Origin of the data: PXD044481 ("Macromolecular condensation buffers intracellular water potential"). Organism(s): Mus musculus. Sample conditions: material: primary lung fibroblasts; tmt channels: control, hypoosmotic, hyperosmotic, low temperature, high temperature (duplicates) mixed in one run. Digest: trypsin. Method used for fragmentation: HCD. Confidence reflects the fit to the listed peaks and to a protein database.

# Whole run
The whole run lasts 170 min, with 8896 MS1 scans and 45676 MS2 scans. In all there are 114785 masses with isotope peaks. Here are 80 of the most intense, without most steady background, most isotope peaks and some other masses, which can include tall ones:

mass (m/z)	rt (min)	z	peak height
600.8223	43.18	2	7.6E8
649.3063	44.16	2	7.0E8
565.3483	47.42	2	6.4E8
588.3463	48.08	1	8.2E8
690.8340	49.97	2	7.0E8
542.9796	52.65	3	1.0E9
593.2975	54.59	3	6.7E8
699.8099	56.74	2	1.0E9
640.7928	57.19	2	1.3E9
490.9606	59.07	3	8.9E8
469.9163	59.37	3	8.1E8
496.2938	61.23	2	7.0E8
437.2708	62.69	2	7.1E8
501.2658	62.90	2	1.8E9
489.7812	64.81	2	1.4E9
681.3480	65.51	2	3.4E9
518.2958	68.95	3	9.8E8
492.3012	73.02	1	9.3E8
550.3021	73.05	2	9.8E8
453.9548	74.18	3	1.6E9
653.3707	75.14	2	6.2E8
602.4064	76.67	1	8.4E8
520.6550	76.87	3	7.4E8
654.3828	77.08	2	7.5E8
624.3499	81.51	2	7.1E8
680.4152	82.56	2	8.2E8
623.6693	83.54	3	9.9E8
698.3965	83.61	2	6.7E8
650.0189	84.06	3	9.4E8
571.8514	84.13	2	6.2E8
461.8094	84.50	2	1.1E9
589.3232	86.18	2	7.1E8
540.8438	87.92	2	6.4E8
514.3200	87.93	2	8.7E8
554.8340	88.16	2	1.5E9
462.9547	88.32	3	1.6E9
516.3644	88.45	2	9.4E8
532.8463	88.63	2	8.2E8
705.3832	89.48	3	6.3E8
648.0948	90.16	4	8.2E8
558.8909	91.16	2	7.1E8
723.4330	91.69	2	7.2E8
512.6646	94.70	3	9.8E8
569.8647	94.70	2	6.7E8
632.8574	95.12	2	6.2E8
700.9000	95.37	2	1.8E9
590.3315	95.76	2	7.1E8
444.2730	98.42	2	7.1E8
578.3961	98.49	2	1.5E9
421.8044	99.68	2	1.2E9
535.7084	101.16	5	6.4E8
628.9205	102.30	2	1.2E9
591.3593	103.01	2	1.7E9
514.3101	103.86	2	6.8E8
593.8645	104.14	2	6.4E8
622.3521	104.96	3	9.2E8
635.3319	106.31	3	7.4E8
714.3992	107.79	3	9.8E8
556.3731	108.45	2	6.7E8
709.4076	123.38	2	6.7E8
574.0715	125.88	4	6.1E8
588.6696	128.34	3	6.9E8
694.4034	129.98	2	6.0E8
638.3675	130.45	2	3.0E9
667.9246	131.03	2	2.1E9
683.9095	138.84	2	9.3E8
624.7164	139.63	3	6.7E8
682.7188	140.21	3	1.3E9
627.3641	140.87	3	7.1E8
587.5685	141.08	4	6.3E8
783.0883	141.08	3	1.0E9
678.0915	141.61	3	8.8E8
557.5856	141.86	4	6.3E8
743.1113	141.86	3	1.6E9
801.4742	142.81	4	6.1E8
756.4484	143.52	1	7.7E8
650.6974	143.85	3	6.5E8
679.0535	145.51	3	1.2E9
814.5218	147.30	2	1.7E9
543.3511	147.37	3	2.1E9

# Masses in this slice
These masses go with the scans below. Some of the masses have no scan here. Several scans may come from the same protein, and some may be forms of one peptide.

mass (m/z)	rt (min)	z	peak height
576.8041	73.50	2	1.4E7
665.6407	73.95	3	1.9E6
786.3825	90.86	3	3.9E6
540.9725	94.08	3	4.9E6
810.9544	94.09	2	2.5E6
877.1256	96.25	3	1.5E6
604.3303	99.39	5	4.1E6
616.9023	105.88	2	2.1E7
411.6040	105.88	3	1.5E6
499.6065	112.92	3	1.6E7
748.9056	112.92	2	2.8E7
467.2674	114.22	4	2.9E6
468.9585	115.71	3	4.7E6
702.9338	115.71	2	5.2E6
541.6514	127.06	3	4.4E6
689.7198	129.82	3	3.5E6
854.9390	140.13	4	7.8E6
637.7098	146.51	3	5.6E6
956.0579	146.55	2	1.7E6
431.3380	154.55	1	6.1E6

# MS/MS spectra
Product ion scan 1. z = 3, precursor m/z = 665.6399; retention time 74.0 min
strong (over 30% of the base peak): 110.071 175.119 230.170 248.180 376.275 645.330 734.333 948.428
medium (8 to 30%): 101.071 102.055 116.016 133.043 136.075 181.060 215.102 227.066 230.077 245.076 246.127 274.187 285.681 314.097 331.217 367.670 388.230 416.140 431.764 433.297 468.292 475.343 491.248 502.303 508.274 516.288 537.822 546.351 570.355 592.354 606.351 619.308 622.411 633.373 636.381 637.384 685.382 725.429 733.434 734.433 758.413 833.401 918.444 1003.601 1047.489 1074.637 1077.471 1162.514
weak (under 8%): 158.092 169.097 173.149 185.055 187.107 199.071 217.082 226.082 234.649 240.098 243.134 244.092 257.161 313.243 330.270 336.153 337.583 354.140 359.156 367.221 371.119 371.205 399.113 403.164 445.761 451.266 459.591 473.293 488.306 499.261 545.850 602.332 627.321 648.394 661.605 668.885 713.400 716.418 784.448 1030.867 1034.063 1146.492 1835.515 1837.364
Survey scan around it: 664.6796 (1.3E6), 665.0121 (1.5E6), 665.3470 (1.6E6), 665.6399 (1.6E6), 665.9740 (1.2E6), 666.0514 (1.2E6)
Ions assigned: immonium Q at 101.071; immonium E at 102.055; immonium C(cam) at 133.043; y(1)-17 at 158.092; y(1) at 175.119; cleaved tag at 230.170; y(2)-17 at 257.161; y(2) at 274.187; b(1) at 331.217; y(3)-17 at 371.205; y(3) at 388.230; internal-EC[Carbamidomethyl]L at 403.164; b(2) at 491.248; y(4)-17 at 499.261; y(4) at 516.288; b(3) at 619.308; y(5)-18 at 627.321; y(5) at 645.330; b(4) at 734.333; y(6) at 758.413; b(5) at 833.401; y(7) at 918.444; b(6) at 948.428; y(8) at 1047.489; b(7) at 1077.471; y(9) at 1162.514
Rank 1: [TMT6plex]-TC[Carbamidomethyl]QDVDEC[Carbamidomethyl]LEQNVR, probability 99%
Source protein: Hemicentin-1 (Hmcn1, D3YXG0)

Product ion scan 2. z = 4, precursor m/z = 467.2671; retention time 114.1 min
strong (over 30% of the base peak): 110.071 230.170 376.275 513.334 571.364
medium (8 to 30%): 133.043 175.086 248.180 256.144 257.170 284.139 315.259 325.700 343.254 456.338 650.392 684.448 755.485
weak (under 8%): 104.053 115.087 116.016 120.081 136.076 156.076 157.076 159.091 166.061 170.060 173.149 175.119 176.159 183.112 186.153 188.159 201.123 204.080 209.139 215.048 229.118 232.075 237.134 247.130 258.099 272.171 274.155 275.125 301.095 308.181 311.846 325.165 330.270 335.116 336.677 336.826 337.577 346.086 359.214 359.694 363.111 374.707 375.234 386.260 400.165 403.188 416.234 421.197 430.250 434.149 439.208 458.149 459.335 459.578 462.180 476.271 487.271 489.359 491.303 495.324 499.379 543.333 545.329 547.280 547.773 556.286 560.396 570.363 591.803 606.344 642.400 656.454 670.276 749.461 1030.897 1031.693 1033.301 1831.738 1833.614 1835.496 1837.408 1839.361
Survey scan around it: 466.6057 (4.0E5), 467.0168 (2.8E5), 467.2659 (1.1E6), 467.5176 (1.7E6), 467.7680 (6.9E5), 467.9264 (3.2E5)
Ions assigned: immonium H at 110.071; immonium C(cam) at 133.043; immonium W at 159.091; internal-LD-28 at 201.123; internal-AC[Carbamidomethyl]-28 at 204.080; internal-VH-28 at 209.139; internal-LD at 229.118; cleaved tag at 230.170; internal-AC[Carbamidomethyl] at 232.075; internal-VH at 237.134; internal-HH-28 at 247.130; y(2)^2 at 257.170; internal-HH at 275.125; a(1) at 315.259; y(3)^2 at 325.700; internal-C[Carbamidomethyl]W[Oxidation]-28 at 335.116; b(1) at 343.254; internal-C[Carbamidomethyl]W[Oxidation] at 363.111; y(4)^2 at 375.234; y(1) at 376.275; internal-AC[Carbamidomethyl]W[Oxidation] at 434.149; internal-W[Oxidation]VH at 439.208; b(2) at 456.338; internal-C[Carbamidomethyl]W[Oxidation]V at 462.180; y(5)^2 at 476.271; y(2)-18 at 495.324; y(2) at 513.334; y(6)-17^2 at 547.773; y(6)^2 at 556.286; b(3) at 571.364; y(7)^2 at 591.803; y(3) at 650.392; a(4) at 656.454; b(4) at 684.448; y(4) at 749.461; b(5) at 755.485
Rank 1: [TMT6plex]-ILDIAC[Carbamidomethyl]W[Oxidation]VHHK[TMT6plex], probability 90%
Source protein: Cathepsin D (Ctsd, P18242)

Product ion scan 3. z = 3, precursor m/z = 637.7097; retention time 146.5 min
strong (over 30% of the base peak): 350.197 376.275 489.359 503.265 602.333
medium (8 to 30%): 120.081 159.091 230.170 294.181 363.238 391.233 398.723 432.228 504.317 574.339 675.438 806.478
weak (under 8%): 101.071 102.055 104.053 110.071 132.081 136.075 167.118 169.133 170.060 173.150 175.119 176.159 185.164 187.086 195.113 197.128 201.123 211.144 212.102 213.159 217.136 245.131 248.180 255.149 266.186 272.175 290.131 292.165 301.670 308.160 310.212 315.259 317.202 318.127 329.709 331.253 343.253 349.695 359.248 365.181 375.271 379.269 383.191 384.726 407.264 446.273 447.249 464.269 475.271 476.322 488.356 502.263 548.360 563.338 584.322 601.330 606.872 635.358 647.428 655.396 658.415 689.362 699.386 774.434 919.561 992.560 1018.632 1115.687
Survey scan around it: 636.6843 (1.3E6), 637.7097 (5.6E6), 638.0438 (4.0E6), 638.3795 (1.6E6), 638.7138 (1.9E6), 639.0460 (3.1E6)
Ions assigned: immonium M at 104.053; immonium W at 159.091; internal-PP-28 at 167.118; internal-VP-28 at 169.133; internal-VI-28 at 185.164; internal-PP at 195.113; internal-VP at 197.128; internal-VI at 213.159; internal-IM-28 at 217.136; cleaved tag at 230.170; internal-IM at 245.131; internal-MW-28 at 290.131; internal-PPP at 292.165; internal-VPP at 294.181; internal-PVI at 310.212; b(1) at 317.202; internal-MW at 318.127; y(3)-17^2 at 329.709; y(1)-17 at 359.248; y(1) at 376.275; internal-DAVP at 383.191; internal-VPPP at 391.233; internal-PPVI at 407.264; b(2) at 432.228; a(3) at 475.271; y(2) at 489.359; b(3) at 503.265; internal-PPPVI at 504.317; a(4) at 574.339; b(4)-18 at 584.322; b(4) at 602.333; y(8)^2 at 606.872; internal-PPPVIM at 635.358; y(9)^2 at 655.396; y(3)-17 at 658.415; y(3) at 675.438; b(5) at 699.386; y(4) at 806.478; y(5) at 919.561; b(8) at 992.560; y(6) at 1018.632; y(7) at 1115.687
Rank 1: [TMT6plex]-SDAVPPPVIMWLK[TMT6plex], probability 99%
Source protein: Hemicentin-1 (Hmcn1, D3YXG0)

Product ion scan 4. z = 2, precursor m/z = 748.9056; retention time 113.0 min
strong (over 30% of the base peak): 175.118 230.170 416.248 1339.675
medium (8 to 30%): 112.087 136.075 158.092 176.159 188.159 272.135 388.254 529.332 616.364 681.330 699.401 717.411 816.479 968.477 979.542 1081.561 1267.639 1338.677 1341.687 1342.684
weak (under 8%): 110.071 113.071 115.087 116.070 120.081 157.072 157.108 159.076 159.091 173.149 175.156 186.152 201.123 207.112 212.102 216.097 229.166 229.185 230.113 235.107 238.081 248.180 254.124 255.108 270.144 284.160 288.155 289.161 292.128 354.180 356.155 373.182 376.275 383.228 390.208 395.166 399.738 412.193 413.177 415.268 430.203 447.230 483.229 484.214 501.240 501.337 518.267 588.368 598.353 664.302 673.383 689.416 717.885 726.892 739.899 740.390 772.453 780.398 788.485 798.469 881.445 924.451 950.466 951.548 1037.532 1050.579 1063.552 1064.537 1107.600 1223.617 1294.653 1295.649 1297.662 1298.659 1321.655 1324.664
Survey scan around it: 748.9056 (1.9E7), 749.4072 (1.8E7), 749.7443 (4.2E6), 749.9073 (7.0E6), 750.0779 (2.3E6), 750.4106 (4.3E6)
Ions assigned: immonium R-17 at 112.087; immonium Y at 136.075; y(1)-18 at 157.108; y(1)-17 at 158.092; internal-GT at 159.076; immonium W at 159.091; y(1) at 175.118; internal-LS at 201.123; internal-YA-28 at 207.112; internal-AGT-18 at 212.102; internal-TN at 216.097; internal-AGT at 230.113; cleaved tag at 230.170; internal-YA at 235.107; internal-STV-18 at 270.144; y(2)-17 at 272.135; internal-STV at 288.155; y(2) at 289.161; internal-YAG at 292.128; y(3)-17 at 373.182; a(1) at 388.254; y(3) at 390.208; b(1) at 416.248; y(4)-17 at 430.203; y(4) at 447.230; y(5)-17 at 501.240; a(2) at 501.337; y(5) at 518.267; b(2) at 529.332; a(3) at 588.368; b(3)-18 at 598.353; b(3) at 616.364; y(6)-17 at 664.302; y(6) at 681.330; a(4) at 689.416; b(4)-18 at 699.401; b(4) at 717.411; parent-18^2 at 739.899; parent-17^2 at 740.390; y(7) at 780.398; a(5) at 788.485; b(5)-18 at 798.469; b(5) at 816.479; y(8) at 881.445; y(9)-18 at 950.466; a(6) at 951.548; y(9) at 968.477; b(6) at 979.542; b(7) at 1050.579; y(10)-18 at 1063.552; y(10)-17 at 1064.537; y(10) at 1081.561; b(8) at 1107.600
Rank 1: [TMT6plex]-WLSTVYAGTNR, probability 99%
Source protein: Probable carboxypeptidase X1 (Cpxm1, Q9Z100)

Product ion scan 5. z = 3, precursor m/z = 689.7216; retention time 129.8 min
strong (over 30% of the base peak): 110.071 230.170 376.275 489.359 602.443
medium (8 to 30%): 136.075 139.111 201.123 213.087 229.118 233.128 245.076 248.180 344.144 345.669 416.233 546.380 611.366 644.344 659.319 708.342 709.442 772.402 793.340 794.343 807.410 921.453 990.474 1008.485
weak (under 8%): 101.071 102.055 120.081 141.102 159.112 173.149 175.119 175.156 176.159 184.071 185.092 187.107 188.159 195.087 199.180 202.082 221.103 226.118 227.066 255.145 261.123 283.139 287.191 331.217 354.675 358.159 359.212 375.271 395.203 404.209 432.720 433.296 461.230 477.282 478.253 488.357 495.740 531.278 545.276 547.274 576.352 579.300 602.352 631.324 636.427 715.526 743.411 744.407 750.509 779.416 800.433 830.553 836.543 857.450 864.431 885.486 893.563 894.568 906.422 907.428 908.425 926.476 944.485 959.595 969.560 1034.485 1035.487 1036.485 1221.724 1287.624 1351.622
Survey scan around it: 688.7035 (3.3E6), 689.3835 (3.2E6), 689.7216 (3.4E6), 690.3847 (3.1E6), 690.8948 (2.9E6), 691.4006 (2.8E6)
Ions assigned: immonium E at 102.055; internal-GGS-18 at 184.071; internal-GGS at 202.082; cleaved tag at 230.170; b(1) at 331.217; internal-VED at 344.144; internal-EDL at 358.159; y(1) at 376.275; b(2) at 478.253; y(2) at 489.359; b(3) at 579.300; y(3) at 602.443; b(4)-64 at 644.344; b(4) at 708.342; y(4) at 715.526; b(5)-64 at 743.411; b(5)-64 13C at 744.407; a(5) at 779.416; b(6)-64 at 800.433; b(5) at 807.410; y(5) at 830.553; b(7)-64 at 857.450; b(6) at 864.431; b(7) at 921.453; b(8)-64 at 944.485; y(6) at 959.595; b(8)-18 at 990.474; b(8) at 1008.485; b(11)-64 at 1287.624; b(11) at 1351.622
Rank 1: [TMT6plex]-TM[Oxidation]TEVGGSVEDLILK[TMT6plex] via the M+1 peak, probability 99%
Source protein: Cathepsin D (Ctsd, P18242)

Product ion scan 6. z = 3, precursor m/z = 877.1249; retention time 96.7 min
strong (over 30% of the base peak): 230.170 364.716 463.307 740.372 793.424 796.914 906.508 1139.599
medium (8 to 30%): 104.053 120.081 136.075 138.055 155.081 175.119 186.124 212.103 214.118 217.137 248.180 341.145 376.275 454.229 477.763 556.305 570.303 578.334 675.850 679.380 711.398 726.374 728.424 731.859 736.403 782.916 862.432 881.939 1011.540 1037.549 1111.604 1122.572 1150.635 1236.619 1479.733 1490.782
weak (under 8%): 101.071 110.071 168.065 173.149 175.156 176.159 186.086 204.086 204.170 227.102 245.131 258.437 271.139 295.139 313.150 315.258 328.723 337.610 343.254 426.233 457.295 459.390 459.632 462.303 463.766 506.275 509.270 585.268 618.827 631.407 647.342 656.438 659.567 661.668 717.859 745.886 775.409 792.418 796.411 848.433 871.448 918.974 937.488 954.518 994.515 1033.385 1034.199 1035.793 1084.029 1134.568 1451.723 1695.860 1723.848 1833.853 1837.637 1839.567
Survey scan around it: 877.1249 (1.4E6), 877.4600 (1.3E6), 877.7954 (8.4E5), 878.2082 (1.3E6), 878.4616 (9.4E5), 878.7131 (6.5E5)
Ions assigned: immonium Q at 101.071; immonium M at 104.053; internal-PG at 155.081; internal-GQ at 186.086; internal-PGG at 212.103; internal-LM-28 at 217.137; internal-PE at 227.102; cleaved tag at 230.170; internal-LM at 245.131; a(1) at 315.258; internal-PGGE at 341.145; b(1) at 343.254; b(4)^2 at 364.716; y(1) at 376.275; internal-PGGEL at 454.229; b(2) at 457.295; y(2) at 463.307; b(6)^2 at 477.763; b(7)^2 at 506.275; b(8)^2 at 570.303; y(3) at 578.334; internal-PGGELM at 585.268; b(9)^2 at 618.827; b(10)^2 at 647.342; b(11)^2 at 675.850; y(4) at 679.380; b(4)-17 at 711.398; b(4) at 728.424; b(12)-17^2 at 731.859; y(5) at 736.403; b(12)^2 at 740.372; y(13)^2 at 745.886; y(6)-18 at 775.409; y(6) at 793.424; b(13)^2 at 796.914; b(14)^2 at 862.432; parent-17^3 at 871.448; y(7) at 906.508; b(15)^2 at 918.974; b(6)-17 at 937.488; b(6) at 954.518; b(7)-17 at 994.515; b(7) at 1011.540; y(8) at 1037.549; b(19)^2 at 1084.029; a(8) at 1111.604; b(8)-17 at 1122.572; b(8) at 1139.599; y(9) at 1150.635; b(12) at 1479.733; y(13) at 1490.782; a(14) at 1695.860; b(14) at 1723.848
Rank 1: [TMT6plex]-LNRDPEGQPGGELMLGGTDSK[TMT6plex], probability 99%
Source protein: Cathepsin D (Ctsd, P18242)

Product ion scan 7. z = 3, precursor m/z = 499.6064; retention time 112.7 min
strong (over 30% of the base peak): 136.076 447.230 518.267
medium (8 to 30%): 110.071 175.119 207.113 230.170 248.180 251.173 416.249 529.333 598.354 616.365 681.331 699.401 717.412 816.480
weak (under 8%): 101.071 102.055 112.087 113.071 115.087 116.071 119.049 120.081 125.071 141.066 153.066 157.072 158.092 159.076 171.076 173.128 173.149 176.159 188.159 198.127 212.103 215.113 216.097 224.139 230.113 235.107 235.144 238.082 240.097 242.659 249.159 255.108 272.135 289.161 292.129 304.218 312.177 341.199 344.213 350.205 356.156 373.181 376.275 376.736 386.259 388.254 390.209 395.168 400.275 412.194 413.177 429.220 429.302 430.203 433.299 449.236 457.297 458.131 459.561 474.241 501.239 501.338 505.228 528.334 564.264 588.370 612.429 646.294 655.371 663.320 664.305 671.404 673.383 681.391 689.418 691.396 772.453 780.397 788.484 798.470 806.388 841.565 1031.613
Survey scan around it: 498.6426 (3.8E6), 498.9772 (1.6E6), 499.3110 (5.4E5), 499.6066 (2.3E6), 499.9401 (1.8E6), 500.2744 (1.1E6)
The same neutral mass as scan 4, in a different charge state and at about the same time. The peaks in common include scan 4's b(5), y(1), y(2), y(3), y(4), y(5), y(6) and y(7).
Ions assigned: immonium R-17 at 112.087; immonium Y at 136.076; internal-GT-18 at 141.066; y(1)-17 at 158.092; internal-GT at 159.076; y(1) at 175.119; internal-YA-28 at 207.113; internal-AGT-18 at 212.103; y(4)-18^2 at 215.113; internal-TN at 216.097; internal-AGT at 230.113; cleaved tag at 230.170; internal-YA at 235.107; y(2)-17 at 272.135; y(2) at 289.161; internal-YAG at 292.129; y(3)-17 at 373.181; a(1) at 388.254; y(3) at 390.209; b(1) at 416.249; y(4)-18 at 429.220; y(4)-17 at 430.203; y(4) at 447.230; y(5)-17 at 501.239; a(2) at 501.338; y(5) at 518.267; b(2) at 529.333; a(3) at 588.370; b(3)-18 at 598.354; b(3) at 616.365; y(6)-18 at 663.320; y(6)-17 at 664.305; y(6) at 681.331; a(4) at 689.418; b(4)-18 at 699.401; b(4) at 717.412; y(7) at 780.397; a(5) at 788.484; b(5)-18 at 798.470; b(5) at 816.480
Rank 1: [TMT6plex]-WLSTVYAGTNR, probability 99%
Source protein: Probable carboxypeptidase X1 (Cpxm1, Q9Z100)

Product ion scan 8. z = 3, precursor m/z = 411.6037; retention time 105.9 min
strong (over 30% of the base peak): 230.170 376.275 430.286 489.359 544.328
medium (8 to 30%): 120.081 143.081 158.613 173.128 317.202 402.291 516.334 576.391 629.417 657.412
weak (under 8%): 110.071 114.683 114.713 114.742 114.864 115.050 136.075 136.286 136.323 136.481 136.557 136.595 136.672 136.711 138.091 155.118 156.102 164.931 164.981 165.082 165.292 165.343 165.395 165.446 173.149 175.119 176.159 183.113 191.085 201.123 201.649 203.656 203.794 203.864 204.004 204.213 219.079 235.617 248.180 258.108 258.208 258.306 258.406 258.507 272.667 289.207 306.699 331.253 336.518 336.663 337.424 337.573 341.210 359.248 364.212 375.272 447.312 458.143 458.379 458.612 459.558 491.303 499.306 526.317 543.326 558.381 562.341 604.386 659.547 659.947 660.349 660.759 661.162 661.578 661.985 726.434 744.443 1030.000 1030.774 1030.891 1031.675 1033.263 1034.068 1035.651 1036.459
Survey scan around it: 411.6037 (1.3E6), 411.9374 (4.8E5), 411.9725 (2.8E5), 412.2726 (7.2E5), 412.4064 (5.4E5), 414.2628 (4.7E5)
Ions assigned: internal-LS-28 at 173.128; internal-LS-18 at 183.113; internal-LS at 201.123; cleaved tag at 230.170; a(1) at 289.207; b(1) at 317.202; y(1)-17 at 359.248; y(1) at 376.275; a(2) at 402.291; b(2) at 430.286; y(2) at 489.359; a(3) at 516.334; b(3)-18 at 526.317; b(3) at 544.328; y(3)-18 at 558.381; y(3) at 576.391; a(4) at 629.417; b(4) at 657.412; b(5)-18 at 726.434; b(5) at 744.443
Rank 1: [TMT6plex]-SLNLSLK[TMT6plex], probability 99%
Source protein: NADH-ubiquinone oxidoreductase chain 5 (Mtnd5, P03921)

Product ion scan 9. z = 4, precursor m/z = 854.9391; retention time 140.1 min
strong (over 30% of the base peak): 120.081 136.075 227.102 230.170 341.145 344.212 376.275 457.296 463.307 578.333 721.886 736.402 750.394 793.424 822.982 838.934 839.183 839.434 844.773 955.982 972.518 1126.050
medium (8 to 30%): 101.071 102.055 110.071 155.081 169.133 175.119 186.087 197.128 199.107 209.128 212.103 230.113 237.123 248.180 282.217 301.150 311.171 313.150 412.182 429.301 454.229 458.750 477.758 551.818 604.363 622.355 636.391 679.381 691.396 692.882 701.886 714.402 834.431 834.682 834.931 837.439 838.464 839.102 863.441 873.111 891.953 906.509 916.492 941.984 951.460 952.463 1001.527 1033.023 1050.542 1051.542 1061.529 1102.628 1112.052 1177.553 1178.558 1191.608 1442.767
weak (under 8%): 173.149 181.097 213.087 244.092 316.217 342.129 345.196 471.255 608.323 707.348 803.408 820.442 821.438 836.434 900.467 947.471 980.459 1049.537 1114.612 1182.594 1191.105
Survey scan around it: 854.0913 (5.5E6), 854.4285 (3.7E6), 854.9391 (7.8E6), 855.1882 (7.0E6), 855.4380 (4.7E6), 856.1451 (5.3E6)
Compared with scan 6, the neutral mass is about 787.37 Da heavier. Recurring here: that scan's y(1), y(2), y(3), y(4), y(5), y(6) and y(7).
Ions assigned: immonium Q at 101.071; immonium E at 102.055; immonium F at 120.081; immonium Y at 136.075; internal-PG at 155.081; internal-GQ at 186.087; internal-PE-28 at 199.107; internal-PGG at 212.103; internal-DP at 213.087; internal-PE at 227.102; cleaved tag at 230.170; internal-GGE at 244.092; a(1) at 316.217; internal-PGGE at 341.145; internal-DPE at 342.129; b(1) at 344.212; y(1) at 376.275; internal-PEGQ at 412.182; a(2) at 429.301; internal-PGGEL at 454.229; b(2) at 457.296; y(2) at 463.307; y(3) at 578.333; b(3) at 604.363; y(4) at 679.381; b(4) at 691.396; b(9)^2 at 692.882; y(5) at 736.402; b(10)^2 at 750.394; y(6) at 793.424; b(5)-17 at 821.438; b(5) at 838.464; parent-64^4 at 838.934; parent-64^4 13C at 839.183; parent-64^4 13C2 at 839.434; b(12)^2 at 863.441; b(13)^2 at 891.953; y(7) at 906.509; b(14)-17^2 at 947.471; b(14)^2 at 955.982; b(6) at 1001.527; b(16)^2 at 1033.023; b(17)^2 at 1061.529; y(9)-64 at 1102.628; b(7) at 1114.612; b(18)^2 at 1126.050; b(19)^2 at 1182.594; y(13)-64 at 1442.767
Rank 1: [TMT6plex]-NIFSFYLNRDPEGQPGGELM[Oxidation]LGGTDSK[TMT6plex], probability 90%
Source protein: Cathepsin D (Ctsd, P18242)
Probable co-eluting peptide: [TMT6plex]-ASYGVEDPEYAVTQLAQTTMR, 3+, precursor 853.76. Ions: y(1) at 175.119; b(4) at 608.323; y(6) at 707.348; b(6) at 836.434; b(7) at 951.460; y(9) at 1049.537; b(9) at 1177.553

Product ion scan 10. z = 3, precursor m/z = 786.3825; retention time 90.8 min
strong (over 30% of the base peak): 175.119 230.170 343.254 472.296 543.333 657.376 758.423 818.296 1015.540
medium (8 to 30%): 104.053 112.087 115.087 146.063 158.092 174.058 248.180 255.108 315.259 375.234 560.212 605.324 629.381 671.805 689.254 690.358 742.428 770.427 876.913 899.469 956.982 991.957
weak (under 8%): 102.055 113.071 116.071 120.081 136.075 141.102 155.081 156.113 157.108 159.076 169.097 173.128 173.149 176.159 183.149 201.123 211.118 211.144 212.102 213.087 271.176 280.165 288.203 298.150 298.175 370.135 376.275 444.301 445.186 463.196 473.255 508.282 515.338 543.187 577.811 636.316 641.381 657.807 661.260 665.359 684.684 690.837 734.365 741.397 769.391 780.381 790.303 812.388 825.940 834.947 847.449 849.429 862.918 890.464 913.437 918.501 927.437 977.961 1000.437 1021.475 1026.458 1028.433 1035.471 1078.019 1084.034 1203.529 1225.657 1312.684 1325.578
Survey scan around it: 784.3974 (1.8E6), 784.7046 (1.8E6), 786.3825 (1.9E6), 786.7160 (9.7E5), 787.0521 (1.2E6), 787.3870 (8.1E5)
Ions assigned: immonium E at 102.055; immonium M at 104.053; immonium R-17 at 112.087; a(1) at 146.063; y(1)-18 at 157.108; y(1)-17 at 158.092; b(1) at 174.058; y(1) at 175.119; y(2)-17 at 271.176; internal-PLS-18 at 280.165; y(2) at 288.203; internal-PLS at 298.175; y(3) at 375.234; b(3) at 445.186; b(4)-17 at 543.187; b(4) at 560.212; y(10)-17^2 at 577.811; y(5) at 605.324; a(5) at 661.260; y(12)^2 at 665.359; b(11)^2 at 671.805; b(5) at 689.254; y(18)^3 at 690.358; y(6) at 734.365; y(14)^2 at 770.427; parent-18^3 at 780.381; a(6) at 790.303; b(14)^2 at 812.388; b(6) at 818.296; y(15)-18^2 at 825.940; y(15)^2 at 834.947; y(7) at 847.449; b(15)^2 at 876.913; y(16)-18^2 at 890.464; y(16)^2 at 899.469; b(16)^2 at 927.437; y(17)^2 at 956.982; b(17)^2 at 991.957; a(8) at 1000.437; y(9) at 1015.540; b(8) at 1028.433; b(18)^2 at 1035.471; y(19)-17^2 at 1084.034; y(11)-17 at 1225.657; y(12)-17 at 1312.684; b(11)-17 at 1325.578
Rank 1: [Acetyl]-MDRDEEPLSARPALETESLR, probability 99%
Source protein: Selenoprotein S (Selenos, Q9BCZ4)

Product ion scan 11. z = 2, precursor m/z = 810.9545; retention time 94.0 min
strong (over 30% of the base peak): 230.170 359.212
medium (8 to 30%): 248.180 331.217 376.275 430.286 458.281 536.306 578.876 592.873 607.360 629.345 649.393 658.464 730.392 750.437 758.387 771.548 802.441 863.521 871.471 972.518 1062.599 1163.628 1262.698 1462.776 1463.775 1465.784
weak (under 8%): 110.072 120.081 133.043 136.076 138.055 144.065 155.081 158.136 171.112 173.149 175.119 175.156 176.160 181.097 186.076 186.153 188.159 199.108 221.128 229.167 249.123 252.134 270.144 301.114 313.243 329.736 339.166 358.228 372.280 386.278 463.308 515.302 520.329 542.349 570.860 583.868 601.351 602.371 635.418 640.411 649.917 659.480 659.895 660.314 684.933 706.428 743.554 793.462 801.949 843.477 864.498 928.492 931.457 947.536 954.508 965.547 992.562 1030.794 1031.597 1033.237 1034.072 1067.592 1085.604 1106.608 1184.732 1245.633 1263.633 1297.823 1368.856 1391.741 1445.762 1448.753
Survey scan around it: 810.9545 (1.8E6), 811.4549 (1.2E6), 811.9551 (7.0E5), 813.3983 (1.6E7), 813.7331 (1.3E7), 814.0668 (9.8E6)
Ions assigned: immonium C(cam) at 133.043; cleaved tag at 230.170; internal-GNE at 301.114; a(1) at 331.217; b(1) at 359.212; y(1) at 376.275; a(2) at 430.286; b(2) at 458.281; b(3) at 515.302; y(2) at 536.306; a(4) at 601.351; b(4) at 629.345; y(3) at 649.393; a(5) at 730.392; y(4) at 750.437; b(5) at 758.387; parent-18^2 at 801.949; parent-17^2 at 802.441; a(6) at 843.477; y(5) at 863.521; b(6) at 871.471; b(7)-18 at 954.508; b(7) at 972.518; y(6) at 992.562; b(8)-18 at 1067.592; b(8) at 1085.604; y(7) at 1106.608; y(8) at 1163.628; b(9) at 1245.633; y(9) at 1262.698
Rank 1: [TMT6plex]-EVGNELTLC[Carbamidomethyl]K[TMT6plex], probability 99%
Source protein: Cathepsin D (Ctsd, P18242)

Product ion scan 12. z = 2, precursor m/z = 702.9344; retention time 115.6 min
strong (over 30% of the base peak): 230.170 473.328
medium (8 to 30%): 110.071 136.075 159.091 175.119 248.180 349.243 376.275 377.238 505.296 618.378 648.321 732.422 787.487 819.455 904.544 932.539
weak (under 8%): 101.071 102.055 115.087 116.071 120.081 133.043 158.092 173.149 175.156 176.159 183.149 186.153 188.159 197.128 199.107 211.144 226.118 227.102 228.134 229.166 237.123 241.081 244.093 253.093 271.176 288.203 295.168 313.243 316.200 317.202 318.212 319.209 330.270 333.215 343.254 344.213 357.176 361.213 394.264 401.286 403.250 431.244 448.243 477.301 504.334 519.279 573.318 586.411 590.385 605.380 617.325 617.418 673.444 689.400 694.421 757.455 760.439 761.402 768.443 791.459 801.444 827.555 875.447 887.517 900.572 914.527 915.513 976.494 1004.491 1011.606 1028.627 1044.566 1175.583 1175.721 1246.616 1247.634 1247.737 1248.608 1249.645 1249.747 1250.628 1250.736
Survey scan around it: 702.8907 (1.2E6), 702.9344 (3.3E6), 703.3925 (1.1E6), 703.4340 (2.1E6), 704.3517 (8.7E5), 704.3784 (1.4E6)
Ions assigned: immonium Q at 101.071; immonium F at 120.081; internal-LP-28 at 183.149; internal-LP at 211.144; internal-LN at 228.134; cleaved tag at 230.170; a(1) at 349.243; y(1) at 376.275; b(1) at 377.238; y(2) at 473.328; a(2) at 477.301; b(2) at 505.296; y(3) at 586.411; a(3) at 590.385; b(3) at 618.378; y(4) at 673.444; parent-17^2 at 694.421; b(4) at 732.422; y(5) at 787.487; a(5) at 791.459; b(5)-18 at 801.444; b(5) at 819.455; y(6) at 900.572; a(6) at 904.544; b(6)-18 at 914.527; b(6)-17 at 915.513; b(6) at 932.539; y(7)-17 at 1011.606; y(7) at 1028.627
Rank 1: [TMT6plex]-FQLNSLPK[TMT6plex], probability 99%
Source protein: Pleckstrin homology domain-containing family J member 1 (Plekhj1, Q9D240)
Probable co-eluting peptide: [TMT6plex]-MSAEINEIIR, 2+, precursor 702.89. Ions: y(1) at 175.119; y(2) at 288.203; y(3) at 401.286; b(2) at 448.243; b(3) at 519.279; b(4) at 648.321; y(6) at 757.455; b(5) at 761.402; b(6) at 875.447; b(7) at 1004.491; y(9) at 1044.566

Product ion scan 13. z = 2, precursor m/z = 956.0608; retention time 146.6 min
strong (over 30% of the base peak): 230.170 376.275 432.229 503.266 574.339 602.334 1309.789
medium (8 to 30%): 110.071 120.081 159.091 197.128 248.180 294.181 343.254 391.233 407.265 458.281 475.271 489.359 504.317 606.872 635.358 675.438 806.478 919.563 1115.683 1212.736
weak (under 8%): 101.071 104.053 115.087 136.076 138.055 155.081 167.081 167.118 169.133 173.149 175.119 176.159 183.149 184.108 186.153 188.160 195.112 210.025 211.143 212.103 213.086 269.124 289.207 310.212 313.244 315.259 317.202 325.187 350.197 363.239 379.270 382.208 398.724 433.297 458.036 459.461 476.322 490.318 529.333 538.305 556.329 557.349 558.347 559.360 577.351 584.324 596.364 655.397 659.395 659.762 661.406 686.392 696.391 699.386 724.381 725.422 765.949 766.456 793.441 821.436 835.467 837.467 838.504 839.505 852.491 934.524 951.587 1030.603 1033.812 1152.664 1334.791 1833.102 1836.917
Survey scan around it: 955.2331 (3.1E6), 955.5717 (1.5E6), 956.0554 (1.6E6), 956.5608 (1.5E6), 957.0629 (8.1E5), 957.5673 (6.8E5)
The same neutral mass as scan 3, in a different charge state and at about the same time. The peaks in common include that scan's y(1), y(2), y(3), y(4), y(5), y(7), y(8)^2 and y(9)^2.
Ions assigned: immonium M at 104.053; immonium W at 159.091; internal-PP-28 at 167.118; internal-VP-28 at 169.133; internal-PP at 195.112; internal-VP at 197.128; cleaved tag at 230.170; a(1) at 289.207; internal-VPP at 294.181; internal-PVI at 310.212; b(1) at 317.202; y(1) at 376.275; internal-VPPP at 391.233; internal-PPVI at 407.265; b(2) at 432.229; a(3) at 475.271; y(2) at 489.359; b(3) at 503.266; internal-PPPVI at 504.317; internal-PPVIM at 538.305; y(7)^2 at 558.347; a(4) at 574.339; b(4)-18 at 584.324; b(4) at 602.334; y(8)^2 at 606.872; internal-PPPVIM at 635.358; y(9)^2 at 655.397; y(3) at 675.438; b(5) at 699.386; internal-PPVIMW at 724.381; y(4) at 806.478; y(5) at 919.563; y(7) at 1115.683; y(8) at 1212.736; y(9) at 1309.789
Rank 1: [TMT6plex]-SDAVPPPVIMWLK[TMT6plex], probability 99%
Source protein: Hemicentin-1 (Hmcn1, D3YXG0)

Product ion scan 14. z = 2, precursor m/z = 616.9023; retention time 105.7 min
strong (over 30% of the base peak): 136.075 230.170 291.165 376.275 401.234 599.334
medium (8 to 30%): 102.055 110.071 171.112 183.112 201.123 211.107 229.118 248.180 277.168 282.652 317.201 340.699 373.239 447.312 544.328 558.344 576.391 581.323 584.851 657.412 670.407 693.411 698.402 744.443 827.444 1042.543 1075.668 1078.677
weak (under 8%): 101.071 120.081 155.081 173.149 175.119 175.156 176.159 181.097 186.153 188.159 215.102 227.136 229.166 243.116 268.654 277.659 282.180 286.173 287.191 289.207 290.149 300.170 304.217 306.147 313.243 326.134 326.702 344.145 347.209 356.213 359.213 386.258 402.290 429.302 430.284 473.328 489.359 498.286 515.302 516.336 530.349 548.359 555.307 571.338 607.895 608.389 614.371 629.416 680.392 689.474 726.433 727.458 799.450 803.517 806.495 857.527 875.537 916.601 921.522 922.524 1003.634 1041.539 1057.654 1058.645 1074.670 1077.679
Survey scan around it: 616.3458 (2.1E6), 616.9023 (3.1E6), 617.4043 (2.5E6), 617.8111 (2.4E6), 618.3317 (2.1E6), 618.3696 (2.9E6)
The same neutral mass as scan 8, in a different charge state and at about the same time. Recurring here: that scan's b(1), b(2), b(3), b(4), b(5), y(1), y(2) and y(3).
Ions assigned: cleaved tag at 230.170; a(1) at 289.207; b(1) at 317.201; y(1) at 376.275; a(2) at 402.290; b(2) at 430.284; y(2) at 489.359; a(3) at 516.336; b(3) at 544.328; y(3) at 576.391; parent-18^2 at 607.895; parent-17^2 at 608.389; a(4) at 629.416; b(4) at 657.412; y(4) at 689.474; b(5)-18 at 726.433; b(5) at 744.443; y(5) at 803.517; b(6) at 857.527; y(6) at 916.601
Rank 1: [TMT6plex]-SLNLSLK[TMT6plex], probability 99%
Source protein: NADH-ubiquinone oxidoreductase chain 5 (Mtnd5, P03921)

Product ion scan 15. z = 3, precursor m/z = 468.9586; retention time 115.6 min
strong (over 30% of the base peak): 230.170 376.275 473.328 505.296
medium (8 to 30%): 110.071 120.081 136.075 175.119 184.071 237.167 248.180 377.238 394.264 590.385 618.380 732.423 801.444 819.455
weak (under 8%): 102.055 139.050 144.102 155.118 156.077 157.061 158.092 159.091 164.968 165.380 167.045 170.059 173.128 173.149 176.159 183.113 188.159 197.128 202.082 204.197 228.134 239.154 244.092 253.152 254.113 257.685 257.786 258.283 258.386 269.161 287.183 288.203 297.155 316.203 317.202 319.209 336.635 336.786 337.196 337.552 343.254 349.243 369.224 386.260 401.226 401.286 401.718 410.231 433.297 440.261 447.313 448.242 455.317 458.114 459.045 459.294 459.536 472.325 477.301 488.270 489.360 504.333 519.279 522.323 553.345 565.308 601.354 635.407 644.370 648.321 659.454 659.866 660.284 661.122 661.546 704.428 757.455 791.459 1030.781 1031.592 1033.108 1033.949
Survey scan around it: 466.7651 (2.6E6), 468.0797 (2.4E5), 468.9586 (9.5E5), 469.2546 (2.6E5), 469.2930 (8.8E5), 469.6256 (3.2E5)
Same neutral mass as scan 12, at another charge and at about the same time. Recurring here: scan 12's b(1), b(2), b(3), b(4), b(5), y(1) and y(2).
Ions assigned: immonium F at 120.081; internal-NS-18 at 184.071; internal-NS at 202.082; internal-LN at 228.134; cleaved tag at 230.170; y(2)^2 at 237.167; a(1) at 349.243; y(1) at 376.275; b(1) at 377.238; y(2)-18 at 455.317; y(2) at 473.328; a(2) at 477.301; b(2)-17 at 488.270; b(2) at 505.296; a(3) at 590.385; b(3)-17 at 601.354; b(3) at 618.380; a(4) at 704.428; b(4) at 732.423; a(5) at 791.459; b(5)-18 at 801.444; b(5) at 819.455
Rank 1: [TMT6plex]-FQLNSLPK[TMT6plex], probability 99%
Source protein: Pleckstrin homology domain-containing family J member 1 (Plekhj1, Q9D240)

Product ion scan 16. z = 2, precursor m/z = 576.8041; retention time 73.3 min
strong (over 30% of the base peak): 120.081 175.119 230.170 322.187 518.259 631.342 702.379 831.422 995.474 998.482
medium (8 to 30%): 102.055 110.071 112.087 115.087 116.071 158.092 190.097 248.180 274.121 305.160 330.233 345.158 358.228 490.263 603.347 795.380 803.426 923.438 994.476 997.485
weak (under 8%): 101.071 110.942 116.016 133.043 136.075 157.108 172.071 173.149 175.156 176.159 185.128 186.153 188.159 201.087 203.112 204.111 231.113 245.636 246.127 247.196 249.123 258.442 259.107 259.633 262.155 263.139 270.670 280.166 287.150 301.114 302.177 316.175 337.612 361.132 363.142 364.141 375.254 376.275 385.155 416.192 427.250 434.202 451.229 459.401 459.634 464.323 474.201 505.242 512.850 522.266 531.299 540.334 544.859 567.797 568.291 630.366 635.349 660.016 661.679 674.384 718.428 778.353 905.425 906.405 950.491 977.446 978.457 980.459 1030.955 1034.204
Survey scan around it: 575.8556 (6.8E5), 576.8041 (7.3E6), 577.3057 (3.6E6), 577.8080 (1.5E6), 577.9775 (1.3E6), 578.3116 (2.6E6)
Ions assigned: immonium Q at 101.071; immonium E at 102.055; immonium R-17 at 112.087; immonium F at 120.081; immonium C(cam) at 133.043; y(1)-18 at 157.108; y(1)-17 at 158.092; y(1) at 175.119; internal-LA at 185.128; internal-AE at 201.087; cleaved tag at 230.170; internal-C[Carbamidomethyl]L-28 at 246.127; internal-C[Carbamidomethyl]L at 274.121; y(2)-17 at 305.160; y(2) at 322.187; a(1) at 330.233; internal-C[Carbamidomethyl]LA at 345.158; b(1) at 358.228; y(3)-17 at 434.202; y(3) at 451.229; internal-C[Carbamidomethyl]LAE at 474.201; a(2) at 490.263; y(4)-17 at 505.242; b(2) at 518.259; y(4) at 522.266; parent-18^2 at 567.797; parent-17^2 at 568.291; a(3) at 603.347; b(3) at 631.342; y(5) at 635.349; a(4) at 674.384; b(4) at 702.379; y(6)-17 at 778.353; y(6) at 795.380; a(5) at 803.426; b(5) at 831.422
Rank 1: [TMT6plex]-QC[Carbamidomethyl]LAEFR, probability 99%
Source protein: Probable rRNA-processing protein EBP2 (Ebna1bp2, Q9D903)

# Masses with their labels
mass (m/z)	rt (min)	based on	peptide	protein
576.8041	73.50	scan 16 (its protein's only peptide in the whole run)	[TMT6plex]-QC[Carbamidomethyl]LAEFR	Ebna1bp2 (rests on one peptide)
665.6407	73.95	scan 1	[TMT6plex]-TC[Carbamidomethyl]QDVDEC[Carbamidomethyl]LEQNVR	Hmcn1
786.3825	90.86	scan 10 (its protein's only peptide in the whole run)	[Acetyl]-MDRDEEPLSARPALETESLR	Selenos (rests on one peptide)
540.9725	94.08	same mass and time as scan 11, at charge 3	[TMT6plex]-EVGNELTLC[Carbamidomethyl]K[TMT6plex]	Ctsd
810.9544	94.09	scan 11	[TMT6plex]-EVGNELTLC[Carbamidomethyl]K[TMT6plex]	Ctsd
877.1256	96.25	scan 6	[TMT6plex]-LNRDPEGQPGGELMLGGTDSK[TMT6plex]	Ctsd
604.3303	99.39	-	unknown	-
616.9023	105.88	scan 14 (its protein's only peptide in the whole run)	[TMT6plex]-SLNLSLK[TMT6plex]	Mtnd5 (rests on one peptide)
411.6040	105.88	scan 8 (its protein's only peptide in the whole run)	[TMT6plex]-SLNLSLK[TMT6plex]	Mtnd5 (rests on one peptide)
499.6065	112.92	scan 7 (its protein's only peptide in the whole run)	[TMT6plex]-WLSTVYAGTNR	Cpxm1 (rests on one peptide)
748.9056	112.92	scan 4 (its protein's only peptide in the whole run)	[TMT6plex]-WLSTVYAGTNR	Cpxm1 (rests on one peptide)
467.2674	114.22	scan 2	[TMT6plex]-ILDIAC[Carbamidomethyl]W[Oxidation]VHHK[TMT6plex]	Ctsd
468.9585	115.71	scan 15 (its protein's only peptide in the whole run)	[TMT6plex]-FQLNSLPK[TMT6plex]	Plekhj1 (rests on one peptide)
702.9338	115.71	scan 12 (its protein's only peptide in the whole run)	[TMT6plex]-FQLNSLPK[TMT6plex]	Plekhj1 (rests on one peptide)
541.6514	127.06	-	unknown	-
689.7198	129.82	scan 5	[TMT6plex]-TM[Oxidation]TEVGGSVEDLILK[TMT6plex] via the M+1 peak	Ctsd
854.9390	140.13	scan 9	[TMT6plex]-NIFSFYLNRDPEGQPGGELM[Oxidation]LGGTDSK[TMT6plex]	Ctsd
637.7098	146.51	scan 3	[TMT6plex]-SDAVPPPVIMWLK[TMT6plex]	Hmcn1
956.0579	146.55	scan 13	[TMT6plex]-SDAVPPPVIMWLK[TMT6plex]	Hmcn1
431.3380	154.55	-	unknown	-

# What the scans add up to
- Scans 1, 3 and 13: 2 peptides of Hemicentin-1 (Hmcn1, D3YXG0). These scans cover residues 3644-3656 and 5468-5481 of its 5634 residues.
- Scans 2, 5, 6, 9 and 11: 5 peptides of Cathepsin D (Ctsd, P18242). These scans cover residues 35-49, 112-122, 225-251 and 276-285 of its 410 residues.